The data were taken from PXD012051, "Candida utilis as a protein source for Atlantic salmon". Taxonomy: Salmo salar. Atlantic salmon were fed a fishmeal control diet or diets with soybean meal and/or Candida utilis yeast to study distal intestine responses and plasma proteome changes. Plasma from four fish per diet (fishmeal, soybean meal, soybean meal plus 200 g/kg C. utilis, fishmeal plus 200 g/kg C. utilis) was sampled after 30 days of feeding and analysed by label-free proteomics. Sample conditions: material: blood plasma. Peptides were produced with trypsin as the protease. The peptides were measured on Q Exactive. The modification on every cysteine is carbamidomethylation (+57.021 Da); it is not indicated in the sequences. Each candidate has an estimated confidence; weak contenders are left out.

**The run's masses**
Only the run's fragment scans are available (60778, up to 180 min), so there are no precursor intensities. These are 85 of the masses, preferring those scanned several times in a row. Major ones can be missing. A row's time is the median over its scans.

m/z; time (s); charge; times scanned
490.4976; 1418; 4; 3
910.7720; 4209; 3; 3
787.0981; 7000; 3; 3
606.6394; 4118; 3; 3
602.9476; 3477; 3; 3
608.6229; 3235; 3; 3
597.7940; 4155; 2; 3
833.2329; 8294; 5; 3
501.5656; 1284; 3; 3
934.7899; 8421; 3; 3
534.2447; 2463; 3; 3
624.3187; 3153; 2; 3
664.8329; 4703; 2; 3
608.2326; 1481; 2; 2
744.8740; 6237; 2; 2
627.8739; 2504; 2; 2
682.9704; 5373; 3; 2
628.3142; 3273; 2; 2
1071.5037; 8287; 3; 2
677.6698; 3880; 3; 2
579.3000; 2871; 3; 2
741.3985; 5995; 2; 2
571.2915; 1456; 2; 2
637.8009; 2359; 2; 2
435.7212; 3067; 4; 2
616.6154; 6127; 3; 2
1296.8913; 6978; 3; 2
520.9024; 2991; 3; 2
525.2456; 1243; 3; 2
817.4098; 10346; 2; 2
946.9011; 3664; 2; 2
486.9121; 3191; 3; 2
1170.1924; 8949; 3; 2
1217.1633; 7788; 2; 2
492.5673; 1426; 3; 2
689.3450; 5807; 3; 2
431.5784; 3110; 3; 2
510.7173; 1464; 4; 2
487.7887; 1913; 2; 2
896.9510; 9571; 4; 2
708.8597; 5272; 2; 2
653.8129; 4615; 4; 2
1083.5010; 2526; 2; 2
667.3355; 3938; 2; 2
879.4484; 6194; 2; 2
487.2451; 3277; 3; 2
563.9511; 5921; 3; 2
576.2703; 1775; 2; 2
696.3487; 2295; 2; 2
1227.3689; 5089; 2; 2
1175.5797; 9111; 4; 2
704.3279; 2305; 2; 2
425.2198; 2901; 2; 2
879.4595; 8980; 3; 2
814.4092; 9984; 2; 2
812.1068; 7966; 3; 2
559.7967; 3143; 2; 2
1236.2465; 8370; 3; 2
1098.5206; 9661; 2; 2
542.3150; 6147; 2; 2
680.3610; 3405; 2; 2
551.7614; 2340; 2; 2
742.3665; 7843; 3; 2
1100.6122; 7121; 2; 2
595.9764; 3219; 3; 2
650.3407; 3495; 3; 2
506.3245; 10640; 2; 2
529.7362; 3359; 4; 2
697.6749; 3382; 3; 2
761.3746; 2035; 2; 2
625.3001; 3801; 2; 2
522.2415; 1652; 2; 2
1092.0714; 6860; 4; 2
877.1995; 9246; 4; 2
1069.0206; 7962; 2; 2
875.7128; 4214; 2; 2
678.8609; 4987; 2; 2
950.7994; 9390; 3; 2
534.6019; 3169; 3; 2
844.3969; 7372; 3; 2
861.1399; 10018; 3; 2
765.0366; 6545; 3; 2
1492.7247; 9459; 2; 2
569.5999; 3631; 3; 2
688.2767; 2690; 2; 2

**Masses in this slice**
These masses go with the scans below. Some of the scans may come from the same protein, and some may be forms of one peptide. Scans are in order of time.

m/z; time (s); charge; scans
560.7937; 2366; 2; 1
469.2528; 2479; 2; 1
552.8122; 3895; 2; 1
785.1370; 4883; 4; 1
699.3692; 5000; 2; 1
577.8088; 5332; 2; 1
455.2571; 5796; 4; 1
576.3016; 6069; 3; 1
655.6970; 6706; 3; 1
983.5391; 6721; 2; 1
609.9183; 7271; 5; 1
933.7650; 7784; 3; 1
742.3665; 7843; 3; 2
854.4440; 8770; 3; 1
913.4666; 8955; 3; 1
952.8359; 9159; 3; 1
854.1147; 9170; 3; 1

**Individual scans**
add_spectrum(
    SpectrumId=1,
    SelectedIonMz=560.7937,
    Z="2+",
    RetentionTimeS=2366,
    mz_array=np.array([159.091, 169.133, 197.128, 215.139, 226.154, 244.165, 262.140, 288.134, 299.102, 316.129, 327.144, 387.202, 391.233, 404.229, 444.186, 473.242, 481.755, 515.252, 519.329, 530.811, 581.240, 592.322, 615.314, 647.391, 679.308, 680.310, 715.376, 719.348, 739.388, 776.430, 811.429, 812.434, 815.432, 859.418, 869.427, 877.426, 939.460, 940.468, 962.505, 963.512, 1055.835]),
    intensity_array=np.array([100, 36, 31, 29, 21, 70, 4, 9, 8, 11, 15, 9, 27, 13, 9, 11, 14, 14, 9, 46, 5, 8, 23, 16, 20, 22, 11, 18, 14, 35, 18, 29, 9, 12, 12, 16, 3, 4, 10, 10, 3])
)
Best candidate: GTWEQKFPK - 99%
Peak assignments: y2 244.165, y3 391.233, y4 519.329, y5 647.391, y6 776.430, y7 962.505, y7^2 481.755, b7 877.426, y2-H2O 226.154, y7-NH3^2 473.242, b3-H2O 327.144, b7-H2O 859.418, internal-TW 288.134, internal-WE 316.129, internal-QKF 404.229, internal-WEQ 444.186, immonium W 159.091, y7 isotope 963.512

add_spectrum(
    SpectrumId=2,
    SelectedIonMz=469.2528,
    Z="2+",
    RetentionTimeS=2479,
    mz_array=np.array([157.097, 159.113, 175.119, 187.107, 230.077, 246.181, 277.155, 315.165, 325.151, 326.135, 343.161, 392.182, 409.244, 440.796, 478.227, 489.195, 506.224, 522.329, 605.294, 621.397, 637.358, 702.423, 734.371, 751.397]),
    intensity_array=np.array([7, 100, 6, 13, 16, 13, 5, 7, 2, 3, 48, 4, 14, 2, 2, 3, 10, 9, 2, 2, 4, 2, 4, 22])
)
Best candidate: SVNDLYVK - 99%
Peak assignments: y2 246.181, y3 409.244, y4 522.329, y5 637.358, y6 751.397, b2 187.107, y6-NH3 734.371, a2 159.113, internal-ND 230.077, internal-LY 277.155, internal-NDL 343.161, internal-DLY 392.182, internal-NDLY 506.224

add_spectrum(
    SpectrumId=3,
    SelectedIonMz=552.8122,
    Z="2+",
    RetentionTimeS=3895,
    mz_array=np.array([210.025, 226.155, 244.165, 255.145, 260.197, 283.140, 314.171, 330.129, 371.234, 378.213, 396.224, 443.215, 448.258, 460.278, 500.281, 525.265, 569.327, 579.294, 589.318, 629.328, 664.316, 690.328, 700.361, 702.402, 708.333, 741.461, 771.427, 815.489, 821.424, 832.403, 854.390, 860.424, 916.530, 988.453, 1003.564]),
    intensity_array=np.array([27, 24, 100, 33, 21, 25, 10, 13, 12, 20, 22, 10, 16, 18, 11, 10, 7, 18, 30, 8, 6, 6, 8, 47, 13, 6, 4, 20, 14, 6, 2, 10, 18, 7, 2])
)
Best candidate: TSTLLEAELK - 99%
Peak assignments: y2 260.197, y4 460.278, y5 589.318, y6 702.402, y7 815.489, y8 916.530, y9 1003.564, internal-LEA 314.171, internal-EAE 330.129, internal-LEAE 443.215

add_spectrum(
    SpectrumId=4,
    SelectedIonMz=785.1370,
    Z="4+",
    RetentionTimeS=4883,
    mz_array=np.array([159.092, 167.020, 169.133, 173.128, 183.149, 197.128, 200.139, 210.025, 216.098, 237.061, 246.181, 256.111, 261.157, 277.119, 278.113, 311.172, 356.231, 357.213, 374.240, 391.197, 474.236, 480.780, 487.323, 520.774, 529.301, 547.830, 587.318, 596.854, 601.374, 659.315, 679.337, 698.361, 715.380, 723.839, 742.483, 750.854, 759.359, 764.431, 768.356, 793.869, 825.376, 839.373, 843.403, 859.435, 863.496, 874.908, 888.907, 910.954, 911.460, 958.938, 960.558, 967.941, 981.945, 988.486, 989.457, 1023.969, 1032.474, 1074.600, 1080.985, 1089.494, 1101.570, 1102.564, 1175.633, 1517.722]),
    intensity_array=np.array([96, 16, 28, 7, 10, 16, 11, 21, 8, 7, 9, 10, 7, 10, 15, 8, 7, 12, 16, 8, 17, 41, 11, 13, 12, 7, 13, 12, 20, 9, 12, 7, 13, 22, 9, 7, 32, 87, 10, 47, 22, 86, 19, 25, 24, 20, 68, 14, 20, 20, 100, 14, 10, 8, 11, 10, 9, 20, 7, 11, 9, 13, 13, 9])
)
Best candidate: KAESLTASDREEEACVWTNPVYNIQVK - 99%
Peak assignments: y2 246.181, y3 374.240, y4 487.323, y5 601.374, y6 764.431, y7 863.496, y8 960.558, y8^2 480.780, y9 1074.600, y10 1175.633, y15^2 910.954, b2 200.139, b5 529.301, b12^2 659.315, b13^2 723.839, b14 1517.722, b14^2 759.359, b15^2 839.373, b16^2 888.907, b17^2 981.945, b18^2 1032.474, b19^2 1089.494, y3-H2O 356.231, y3-NH3 357.213, b3-H2O 311.172, b14-NH3^2 750.854, b18-NH3^2 1023.969, b19-NH3^2 1080.985, internal-PV-CO 169.133, internal-PV 197.128, internal-TN 216.098, internal-YN 278.113, internal-YNI 391.197, internal-NPVY 474.236, internal-PVYNI 587.318, internal-PVYNIQ 715.380, immonium W 159.092, y15^2 isotope 911.460

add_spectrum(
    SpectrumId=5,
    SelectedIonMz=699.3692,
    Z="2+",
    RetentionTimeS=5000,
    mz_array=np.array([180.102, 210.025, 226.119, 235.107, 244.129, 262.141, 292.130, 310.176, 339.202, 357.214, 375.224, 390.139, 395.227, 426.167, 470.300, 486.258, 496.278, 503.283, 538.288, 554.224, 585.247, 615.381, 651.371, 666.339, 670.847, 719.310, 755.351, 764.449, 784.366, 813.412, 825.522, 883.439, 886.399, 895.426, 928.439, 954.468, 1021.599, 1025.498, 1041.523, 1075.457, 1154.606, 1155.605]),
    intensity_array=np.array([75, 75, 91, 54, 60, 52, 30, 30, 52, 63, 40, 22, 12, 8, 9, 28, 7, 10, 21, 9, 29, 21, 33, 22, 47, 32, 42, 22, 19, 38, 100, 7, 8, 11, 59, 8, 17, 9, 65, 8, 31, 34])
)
Best candidate: DKLIDFYQLDK - 99%
Peak assignments: y2 262.141, y3 375.224, y4 503.283, y5 666.339, y6 813.412, y7 928.439, y8 1041.523, y9 1154.606, b2 244.129, b3 357.214, b4 470.300, y4-NH3 486.258, b2-H2O 226.119, b3-H2O 339.202, internal-YQ 292.130, internal-DFY 426.167, internal-DFYQ 554.224, y9 isotope 1155.605

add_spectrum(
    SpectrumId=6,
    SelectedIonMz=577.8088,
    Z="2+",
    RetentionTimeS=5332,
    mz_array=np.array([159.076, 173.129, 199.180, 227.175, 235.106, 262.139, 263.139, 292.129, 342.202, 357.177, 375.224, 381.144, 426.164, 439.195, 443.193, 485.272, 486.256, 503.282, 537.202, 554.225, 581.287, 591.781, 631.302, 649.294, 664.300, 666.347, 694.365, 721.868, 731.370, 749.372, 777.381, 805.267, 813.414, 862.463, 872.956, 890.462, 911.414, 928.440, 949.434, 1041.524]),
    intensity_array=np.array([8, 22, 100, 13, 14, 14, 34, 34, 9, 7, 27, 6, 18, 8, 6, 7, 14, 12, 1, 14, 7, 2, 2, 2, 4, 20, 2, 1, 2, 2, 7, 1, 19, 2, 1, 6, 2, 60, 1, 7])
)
Compared with scan 5, this peptide measures about 243.12 Da lighter. Recurring here: that scan's y2, y3, y4, y5, y6, y7 and y8. Shifted by that mass: that scan's b4 to 227.175 (b2 here).
Best candidate: LIDFYQLDK - 99%
Peak assignments: y2 262.139, y3 375.224, y4 503.282, y5 666.347, y6 813.414, y7 928.440, y8 1041.524, b2 227.175, b3 342.202, y4-H2O 485.272, y4-NH3 486.256, y7-NH3 911.414, a2 199.180, internal-YQ 292.129, internal-QLD 357.177, internal-DFY 426.164, internal-FYQ 439.195, internal-DFYQ 554.225

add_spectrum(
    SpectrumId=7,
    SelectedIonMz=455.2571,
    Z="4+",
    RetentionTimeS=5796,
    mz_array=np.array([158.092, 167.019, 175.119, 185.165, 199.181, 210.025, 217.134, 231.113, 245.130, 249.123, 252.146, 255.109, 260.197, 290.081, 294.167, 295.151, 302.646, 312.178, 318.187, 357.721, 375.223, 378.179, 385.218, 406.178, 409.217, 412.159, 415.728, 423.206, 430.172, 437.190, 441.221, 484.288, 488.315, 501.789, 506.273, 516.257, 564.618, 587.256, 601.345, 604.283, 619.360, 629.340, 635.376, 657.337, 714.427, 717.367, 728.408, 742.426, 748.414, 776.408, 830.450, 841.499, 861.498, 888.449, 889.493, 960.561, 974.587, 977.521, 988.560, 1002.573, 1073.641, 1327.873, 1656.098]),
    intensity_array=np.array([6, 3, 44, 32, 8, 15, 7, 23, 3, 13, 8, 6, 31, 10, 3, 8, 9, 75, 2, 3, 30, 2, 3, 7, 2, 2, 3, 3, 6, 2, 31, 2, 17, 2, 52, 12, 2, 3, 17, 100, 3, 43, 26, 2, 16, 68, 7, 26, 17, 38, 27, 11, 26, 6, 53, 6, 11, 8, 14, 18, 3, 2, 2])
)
Best candidate: VIDRPFLFLIYEHR - 99%
Peak assignments: y1 175.119, y2 312.178, y3 441.221, y4 604.283, y4^2 302.646, y5 717.367, y6 830.450, y6^2 415.728, y7 977.521, b4 484.288, b6 728.408, b7 841.499, b8 988.560, y1-NH3 158.092, y2-H2O 294.167, y2-NH3 295.151, y3-H2O 423.206, y4-NH3 587.256, a2 185.165, a8 960.561, internal-PF-CO 217.134, internal-PF 245.130, internal-IDR 385.218, internal-YEH-H2O 412.159, internal-YEH 430.172, internal-DRPF 516.257

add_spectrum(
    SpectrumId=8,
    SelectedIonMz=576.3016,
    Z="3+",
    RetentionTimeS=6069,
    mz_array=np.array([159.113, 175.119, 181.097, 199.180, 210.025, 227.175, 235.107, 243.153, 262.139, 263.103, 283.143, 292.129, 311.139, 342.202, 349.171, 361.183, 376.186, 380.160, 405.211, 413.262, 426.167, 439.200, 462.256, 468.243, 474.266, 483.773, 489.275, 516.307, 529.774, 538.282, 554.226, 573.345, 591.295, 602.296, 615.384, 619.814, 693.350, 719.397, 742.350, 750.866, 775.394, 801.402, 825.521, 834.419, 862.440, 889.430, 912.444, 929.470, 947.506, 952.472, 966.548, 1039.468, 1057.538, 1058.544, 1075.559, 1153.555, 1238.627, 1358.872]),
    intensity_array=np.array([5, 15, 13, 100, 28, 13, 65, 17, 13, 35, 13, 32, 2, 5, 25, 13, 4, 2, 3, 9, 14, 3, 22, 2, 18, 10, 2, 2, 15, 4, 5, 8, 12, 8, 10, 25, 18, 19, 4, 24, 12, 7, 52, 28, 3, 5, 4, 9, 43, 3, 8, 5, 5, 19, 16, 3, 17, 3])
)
Compared with scan 6, the neutral mass is about 572.28 Da heavier. The peaks in common include scan 6's b2, b3 and y2. Moved by the same mass: that scan's y3 to 947.506 (y8 here), y4 to 1075.559 (y9 here), y5 to 1238.627 (y10 here).
Best candidate: LIDFYQLDKELSDK - 99%
Peak assignments: y2 262.139, y3 349.171, y4 462.256, y5 591.295, y6 719.397, y7 834.419, y8 947.506, y9 1075.559, y9^2 538.282, y10 1238.627, y10^2 619.814, y11^2 693.350, y12^2 750.866, b2 227.175, b3 342.202, b4 489.275, y9-H2O 1057.538, y9-NH3 1058.544, y9-NH3^2 529.774, y12-NH3^2 742.350, a2 199.180, internal-DF-CO 235.107, internal-DF 263.103, internal-FY-CO 283.143, internal-YQ 292.129, internal-FY 311.139, internal-IDF 376.186, internal-YQL 405.211, internal-DFY 426.167, internal-FYQ 439.200, internal-DFYQ 554.226

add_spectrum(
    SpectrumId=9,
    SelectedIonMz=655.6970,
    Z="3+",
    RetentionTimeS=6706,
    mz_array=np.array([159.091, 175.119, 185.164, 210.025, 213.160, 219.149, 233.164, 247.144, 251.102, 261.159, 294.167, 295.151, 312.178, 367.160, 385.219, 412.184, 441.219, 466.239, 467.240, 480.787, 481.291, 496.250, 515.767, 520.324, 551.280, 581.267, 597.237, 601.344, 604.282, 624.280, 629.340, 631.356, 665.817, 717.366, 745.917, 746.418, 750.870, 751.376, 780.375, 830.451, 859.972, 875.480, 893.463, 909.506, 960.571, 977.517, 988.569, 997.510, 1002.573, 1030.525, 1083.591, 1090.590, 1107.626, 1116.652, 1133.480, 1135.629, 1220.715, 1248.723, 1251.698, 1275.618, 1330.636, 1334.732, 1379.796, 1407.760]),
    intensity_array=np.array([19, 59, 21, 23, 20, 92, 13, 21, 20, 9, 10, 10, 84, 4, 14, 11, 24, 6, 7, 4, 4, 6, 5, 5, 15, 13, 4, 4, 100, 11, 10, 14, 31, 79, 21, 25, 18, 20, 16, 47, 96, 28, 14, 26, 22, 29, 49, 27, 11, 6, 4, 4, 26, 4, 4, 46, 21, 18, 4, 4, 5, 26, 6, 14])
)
Against scan 7, the neutral mass is about 147.07 Da heavier. Recurring here: that scan's y1, y2, y3, y4, y5, y6 and y7. Moved by the same mass: that scan's b4 to 631.356 (b5 here), b6 to 875.480 (b7 here), b7 to 988.569 (b8 here), b8 to 1135.629 (b9 here).
Best candidate: FVIDRPFLFLIYEHR - 99%
Peak assignments: y1 175.119, y2 312.178, y3 441.219, y4 604.282, y5 717.366, y6 830.451, y7 977.517, y10 1334.732, y11^2 745.917, y13^2 859.972, y14^2 909.506, b2 247.144, b5 631.356, b7 875.480, b8 988.569, b9 1135.629, b10 1248.723, y2-H2O 294.167, y2-NH3 295.151, a2 219.149, a8 960.571, a10 1220.715, internal-VI-CO 185.164, internal-VI 213.160, internal-FL-CO 233.164, internal-FL 261.159, internal-IDR 385.219, y11^2 isotope 746.418

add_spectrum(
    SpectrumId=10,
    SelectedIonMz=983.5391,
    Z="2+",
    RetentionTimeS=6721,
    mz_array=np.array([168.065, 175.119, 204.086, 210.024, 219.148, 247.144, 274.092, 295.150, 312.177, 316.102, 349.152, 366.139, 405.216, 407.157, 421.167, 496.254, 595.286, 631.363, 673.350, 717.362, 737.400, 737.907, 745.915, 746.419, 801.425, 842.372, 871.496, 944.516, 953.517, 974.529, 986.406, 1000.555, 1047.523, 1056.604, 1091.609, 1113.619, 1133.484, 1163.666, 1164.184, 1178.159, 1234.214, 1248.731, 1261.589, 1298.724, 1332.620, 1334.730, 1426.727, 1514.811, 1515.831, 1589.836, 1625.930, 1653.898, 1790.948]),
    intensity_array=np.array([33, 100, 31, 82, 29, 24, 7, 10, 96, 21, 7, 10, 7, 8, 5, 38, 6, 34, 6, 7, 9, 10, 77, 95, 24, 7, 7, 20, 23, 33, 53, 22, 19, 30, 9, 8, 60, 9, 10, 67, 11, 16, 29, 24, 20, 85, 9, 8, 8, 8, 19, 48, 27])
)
Best candidate: FVIDRPFLFLIYEHR picked at isotope +1 - 85% or something else - 15%
Peak assignments: y1 175.119, y2 312.177, y5 717.362, y10 1334.730, y11^2 745.915, b2 247.144, b5 631.363, b10 1248.731, b13 1653.898, b14 1790.948, y2-NH3 295.150, y11-NH3^2 737.400, a2 219.148, precursor-NH3^2 974.529, y11-NH3^2 isotope 737.907, y11^2 isotope 746.419

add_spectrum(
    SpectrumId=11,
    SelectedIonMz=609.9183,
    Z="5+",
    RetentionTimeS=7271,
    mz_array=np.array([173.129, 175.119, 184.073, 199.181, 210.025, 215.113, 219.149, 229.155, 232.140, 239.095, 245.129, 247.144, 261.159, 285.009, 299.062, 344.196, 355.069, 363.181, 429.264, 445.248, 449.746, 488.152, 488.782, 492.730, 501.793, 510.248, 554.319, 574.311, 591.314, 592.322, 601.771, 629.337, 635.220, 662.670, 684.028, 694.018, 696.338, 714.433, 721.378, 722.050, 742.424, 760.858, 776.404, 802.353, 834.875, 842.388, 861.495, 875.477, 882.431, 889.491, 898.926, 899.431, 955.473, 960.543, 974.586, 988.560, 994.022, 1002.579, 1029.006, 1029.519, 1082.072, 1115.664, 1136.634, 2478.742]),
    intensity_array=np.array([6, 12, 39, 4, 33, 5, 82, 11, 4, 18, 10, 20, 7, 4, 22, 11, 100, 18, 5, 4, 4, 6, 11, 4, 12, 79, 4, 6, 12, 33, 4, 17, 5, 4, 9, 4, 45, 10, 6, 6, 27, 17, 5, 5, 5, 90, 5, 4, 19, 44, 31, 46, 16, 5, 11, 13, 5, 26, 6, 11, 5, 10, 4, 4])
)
Best candidate: FVIDRPFLFLIYEHRTDCLVFMGR picked at isotope +1 - 99%
Peak assignments: y1 175.119, y2 232.140, y3 363.181, y4 510.248, y7 882.431, y11^2 696.338, y12^2 760.858, y13^2 842.388, y14^2 898.926, y15^2 955.473, y16^2 1029.006, b2 247.144, b7 875.477, b8 988.560, b17^2 1082.072, y2-NH3 215.113, a2 219.149, internal-PF 245.129, internal-FL 261.159, y14^2 isotope 899.431

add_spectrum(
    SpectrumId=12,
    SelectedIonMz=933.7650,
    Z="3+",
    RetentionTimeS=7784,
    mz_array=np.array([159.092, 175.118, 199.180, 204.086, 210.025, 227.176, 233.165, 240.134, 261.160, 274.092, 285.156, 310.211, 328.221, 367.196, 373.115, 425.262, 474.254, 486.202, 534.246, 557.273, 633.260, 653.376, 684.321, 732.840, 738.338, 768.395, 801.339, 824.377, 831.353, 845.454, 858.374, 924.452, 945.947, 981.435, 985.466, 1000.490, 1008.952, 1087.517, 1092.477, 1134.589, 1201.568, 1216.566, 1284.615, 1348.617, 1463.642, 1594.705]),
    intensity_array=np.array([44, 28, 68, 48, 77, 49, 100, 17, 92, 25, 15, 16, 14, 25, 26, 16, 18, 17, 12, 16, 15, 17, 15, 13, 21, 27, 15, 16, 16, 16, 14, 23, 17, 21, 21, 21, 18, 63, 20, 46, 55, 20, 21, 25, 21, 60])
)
Best candidate: FLLSCPDCLVMDFNSTMDEVHIR - 90%
Peak assignments: y1 175.118, y3 425.262, y5 653.376, y6 768.395, y8 1000.490, y9 1087.517, y10 1201.568, y11 1348.617, y12 1463.642, y13 1594.705, b2 261.160, a2 233.165, internal-CPD 373.115, internal-PDCL 486.202

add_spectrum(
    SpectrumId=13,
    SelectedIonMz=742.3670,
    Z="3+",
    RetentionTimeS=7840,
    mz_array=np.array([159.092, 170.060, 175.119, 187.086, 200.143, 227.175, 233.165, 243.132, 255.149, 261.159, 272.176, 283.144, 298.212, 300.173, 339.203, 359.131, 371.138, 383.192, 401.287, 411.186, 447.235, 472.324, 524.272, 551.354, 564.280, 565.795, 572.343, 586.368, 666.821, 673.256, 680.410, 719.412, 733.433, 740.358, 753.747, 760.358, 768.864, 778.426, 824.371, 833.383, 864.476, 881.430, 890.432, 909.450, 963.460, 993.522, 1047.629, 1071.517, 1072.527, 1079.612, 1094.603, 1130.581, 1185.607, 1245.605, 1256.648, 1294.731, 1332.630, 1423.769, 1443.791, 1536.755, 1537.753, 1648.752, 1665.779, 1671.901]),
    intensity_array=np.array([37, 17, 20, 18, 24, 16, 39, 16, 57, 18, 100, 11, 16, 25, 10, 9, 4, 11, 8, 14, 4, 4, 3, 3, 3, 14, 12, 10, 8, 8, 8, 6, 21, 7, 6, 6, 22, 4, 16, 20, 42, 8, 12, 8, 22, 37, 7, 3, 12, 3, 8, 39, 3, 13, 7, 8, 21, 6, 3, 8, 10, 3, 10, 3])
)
Best candidate: WIFIEGFSDHEMFNAILR - 99%
Peak assignments: y1 175.119, y3 401.287, y4 472.324, y5 586.368, y6 733.433, y7 864.476, y8 993.522, y9 1130.581, y9^2 565.795, y10 1245.605, y11 1332.630, y11^2 666.821, y12^2 740.358, y13 1536.755, y13^2 768.864, y14 1665.779, y14^2 833.383, y16^2 963.460, b2 300.173, b3 447.235, y13-NH3^2 760.358, y14-NH3 1648.752, y14-H2O^2 824.371, y15-NH3^2 881.430, a2 272.176, internal-IL 227.175, internal-IF-CO 233.165, internal-IE 243.132, internal-IF 261.159, internal-AIL 298.212, immonium W 159.092, y13 isotope 1537.753

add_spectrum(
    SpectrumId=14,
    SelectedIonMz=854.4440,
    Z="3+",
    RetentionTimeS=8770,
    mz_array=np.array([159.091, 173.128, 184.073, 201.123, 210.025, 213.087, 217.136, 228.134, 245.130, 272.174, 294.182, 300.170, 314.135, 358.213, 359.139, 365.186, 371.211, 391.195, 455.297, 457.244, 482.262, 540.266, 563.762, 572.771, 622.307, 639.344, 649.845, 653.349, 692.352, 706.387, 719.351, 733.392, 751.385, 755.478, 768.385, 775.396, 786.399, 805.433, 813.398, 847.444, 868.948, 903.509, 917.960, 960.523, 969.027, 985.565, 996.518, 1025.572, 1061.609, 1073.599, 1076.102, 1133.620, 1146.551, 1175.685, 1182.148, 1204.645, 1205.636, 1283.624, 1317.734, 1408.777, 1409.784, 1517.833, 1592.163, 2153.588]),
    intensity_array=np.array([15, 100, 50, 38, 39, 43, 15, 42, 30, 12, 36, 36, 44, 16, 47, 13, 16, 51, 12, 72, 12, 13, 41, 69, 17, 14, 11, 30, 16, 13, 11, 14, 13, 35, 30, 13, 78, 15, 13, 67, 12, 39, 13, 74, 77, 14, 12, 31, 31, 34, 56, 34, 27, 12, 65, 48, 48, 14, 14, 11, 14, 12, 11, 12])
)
Best candidate: ESLKNVDPNM[Oxidation]VLMLLNYLYFK picked at isotope +1 - 98%
Peak assignments: y2 294.182, y3 457.244, y5 733.392, y6 847.444, y7 960.523, y8 1073.599, y9 1204.645, y10 1317.734, b7 786.399, b10^2 572.771, b11^2 622.307, b7-H2O 768.385, b10-H2O^2 563.762, internal-LML 358.213, internal-PNM[Oxidation] 359.139, internal-LNY 391.195, internal-LKNV 455.297

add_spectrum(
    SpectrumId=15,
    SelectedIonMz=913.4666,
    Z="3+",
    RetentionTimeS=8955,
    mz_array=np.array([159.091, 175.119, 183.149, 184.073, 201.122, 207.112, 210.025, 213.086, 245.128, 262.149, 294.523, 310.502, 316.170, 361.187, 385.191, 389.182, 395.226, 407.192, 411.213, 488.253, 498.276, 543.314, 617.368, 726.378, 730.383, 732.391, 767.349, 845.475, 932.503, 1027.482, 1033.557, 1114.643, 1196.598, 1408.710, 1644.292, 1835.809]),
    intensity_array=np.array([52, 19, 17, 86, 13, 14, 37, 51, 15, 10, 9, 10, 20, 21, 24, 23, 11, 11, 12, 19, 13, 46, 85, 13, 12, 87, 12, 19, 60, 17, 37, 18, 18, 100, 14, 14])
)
Best candidate: MAILDVSLPSGFVPDYTSLN[Deamidated]ELLSR - 90%
Peak assignments: y1 175.119, y2 262.149, y5 617.368, y6 732.391, y7 845.475, y8 932.503, y9 1033.557, y10 1196.598, y12 1408.710, b3 316.170, b7 730.383, y2-NH3 245.128, internal-SL 201.122, internal-PD 213.086, internal-PSGF 389.182, internal-PSGFV 488.253

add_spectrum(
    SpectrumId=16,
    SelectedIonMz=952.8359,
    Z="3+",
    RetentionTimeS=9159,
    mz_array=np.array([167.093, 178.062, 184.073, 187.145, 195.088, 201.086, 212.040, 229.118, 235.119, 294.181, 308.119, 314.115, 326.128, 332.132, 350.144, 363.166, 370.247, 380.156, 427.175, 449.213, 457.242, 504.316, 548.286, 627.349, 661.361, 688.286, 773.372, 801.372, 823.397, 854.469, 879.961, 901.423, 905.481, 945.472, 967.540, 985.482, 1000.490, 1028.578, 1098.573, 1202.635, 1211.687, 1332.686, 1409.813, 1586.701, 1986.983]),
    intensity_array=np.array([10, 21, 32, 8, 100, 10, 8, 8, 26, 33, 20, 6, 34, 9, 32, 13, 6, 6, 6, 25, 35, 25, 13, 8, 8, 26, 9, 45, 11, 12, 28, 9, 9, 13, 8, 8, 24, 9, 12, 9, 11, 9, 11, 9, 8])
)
Best candidate: GHMTNFLPSIPHDVVLMLINAVYFK - 99%
Peak assignments: y2 294.181, y3 457.242, y5 627.349, y7 854.469, y10 1211.687, y12 1409.813, y18^2 1028.578, b2 195.088, b3 326.128, b4 427.175, b6 688.286, b7 801.372, b15^2 823.397, b16^2 879.961, b17^2 945.472, b3-H2O 308.119, a2 167.093, a7 773.372, internal-PH 235.119, internal-PHD 350.144, internal-TNF 363.166, internal-PHDV 449.213, internal-PHDVV 548.286, internal-PHDVVL 661.361

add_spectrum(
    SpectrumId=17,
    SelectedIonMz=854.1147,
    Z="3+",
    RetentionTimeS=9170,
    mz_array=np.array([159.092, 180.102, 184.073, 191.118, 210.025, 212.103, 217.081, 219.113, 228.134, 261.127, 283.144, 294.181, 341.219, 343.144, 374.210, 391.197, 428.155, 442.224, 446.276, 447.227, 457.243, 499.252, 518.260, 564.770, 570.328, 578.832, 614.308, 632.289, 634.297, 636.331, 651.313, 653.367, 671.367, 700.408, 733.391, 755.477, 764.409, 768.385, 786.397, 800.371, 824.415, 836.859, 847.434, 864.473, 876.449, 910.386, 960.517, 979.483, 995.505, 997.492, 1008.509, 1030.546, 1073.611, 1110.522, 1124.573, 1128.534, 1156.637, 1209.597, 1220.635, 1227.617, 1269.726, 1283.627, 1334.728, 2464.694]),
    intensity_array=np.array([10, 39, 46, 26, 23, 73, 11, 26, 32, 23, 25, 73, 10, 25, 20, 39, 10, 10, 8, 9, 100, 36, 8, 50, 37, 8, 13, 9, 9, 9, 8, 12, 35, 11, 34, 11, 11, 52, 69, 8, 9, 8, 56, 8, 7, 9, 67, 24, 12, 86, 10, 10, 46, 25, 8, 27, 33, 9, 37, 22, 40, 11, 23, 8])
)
Best candidate: ESLKNVDPNMVLM[Oxidation]LLNYLYFK - 99%
Peak assignments: y2 294.181, y3 457.243, y4 570.328, y5 733.391, y6 847.434, y7 960.517, y9 1220.635, b2 217.081, b6 671.367, b7 786.397, b9 997.492, b9^2 499.252, b10 1128.534, b10^2 564.770, b11^2 614.308, y9-CH4SO 1156.637, y10-CH4SO 1269.726, b6-H2O 653.367, b7-H2O 768.385, b9-H2O 979.483, b10-H2O 1110.522, b11-H2O 1209.597, internal-PN 212.103, internal-LN 228.134, internal-LM[Oxidation] 261.127, internal-LLN 341.219, internal-PNM 343.144, internal-LM[Oxidation]L 374.210, internal-LNY 391.197

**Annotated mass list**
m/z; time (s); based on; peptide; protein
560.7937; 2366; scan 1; GTWEQKFPK; Heparin cofactor 2 (A0A1S3RLE8)
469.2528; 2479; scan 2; SVNDLYVK; Heparin cofactor 2 (A0A1S3RLE8)
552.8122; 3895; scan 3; TSTLLEAELK; Saxitoxin and tetrodotoxin-binding protein 2 (A0A1S3RTD1)
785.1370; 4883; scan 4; KAESLTASDREEEACVWTNPVYNIQVK; Complement C3 (A0A1S3LZ12)
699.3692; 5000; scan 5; DKLIDFYQLDK; Complement C3 (A0A1S3LZ12)
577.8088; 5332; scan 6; LIDFYQLDK; Complement C3 (A0A1S3LZ12)
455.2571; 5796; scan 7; VIDRPFLFLIYEHR; Heparin cofactor 2 (A0A1S3RLE8)
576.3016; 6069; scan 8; LIDFYQLDKELSDK; Complement C3 (A0A1S3LZ12)
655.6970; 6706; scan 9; FVIDRPFLFLIYEHR; Heparin cofactor 2 (A0A1S3RLE8)
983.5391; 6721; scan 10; FVIDRPFLFLIYEHR picked at isotope +1; Heparin cofactor 2 (A0A1S3RLE8)
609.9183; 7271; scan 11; FVIDRPFLFLIYEHRTDCLVFMGR picked at isotope +1; Heparin cofactor 2 (A0A1S3RLE8)
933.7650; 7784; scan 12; FLLSCPDCLVMDFNSTMDEVHIR; Saxitoxin and tetrodotoxin-binding protein 2 (A0A1S3RTD1)
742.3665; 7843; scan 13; WIFIEGFSDHEMFNAILR; Saxitoxin and tetrodotoxin-binding protein 2 (A0A1S3RTD1)
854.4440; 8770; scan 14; ESLKNVDPNM[Oxidation]VLMLLNYLYFK picked at isotope +1; Heparin cofactor 2 (A0A1S3RLE8)
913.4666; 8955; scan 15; MAILDVSLPSGFVPDYTSLN[Deamidated]ELLSR; Complement C3 (A0A1S3LZ12)
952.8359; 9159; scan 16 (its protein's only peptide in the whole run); GHMTNFLPSIPHDVVLMLINAVYFK; Alpha-2-antiplasmin-like (A0A1S3RM62) (rests on one peptide)
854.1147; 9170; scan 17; ESLKNVDPNMVLM[Oxidation]LLNYLYFK; Heparin cofactor 2 (A0A1S3RLE8)

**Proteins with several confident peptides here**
- Scans 1, 2, 7, 9, 10, 11, 14 and 17: 6 peptides of Heparin cofactor 2 (LOC106603687, A0A1S3RLE8). These scans cover residues 234-241, 290-319 and 483-506 of its 513 residues.
- Scans 3, 12 and 13: 3 peptides of Saxitoxin and tetrodotoxin-binding protein 2 (LOC106604696, A0A1S3RTD1). These scans cover residues 44-61, 118-140 and 148-157 of its 203 residues.
- Scans 4, 5, 6, 8 and 15: 5 peptides of Complement C3 (LOC106569365, A0A1S3LZ12). These scans cover residues 1387-1411, 1413-1428 and 1512-1538 of its 1642 residues.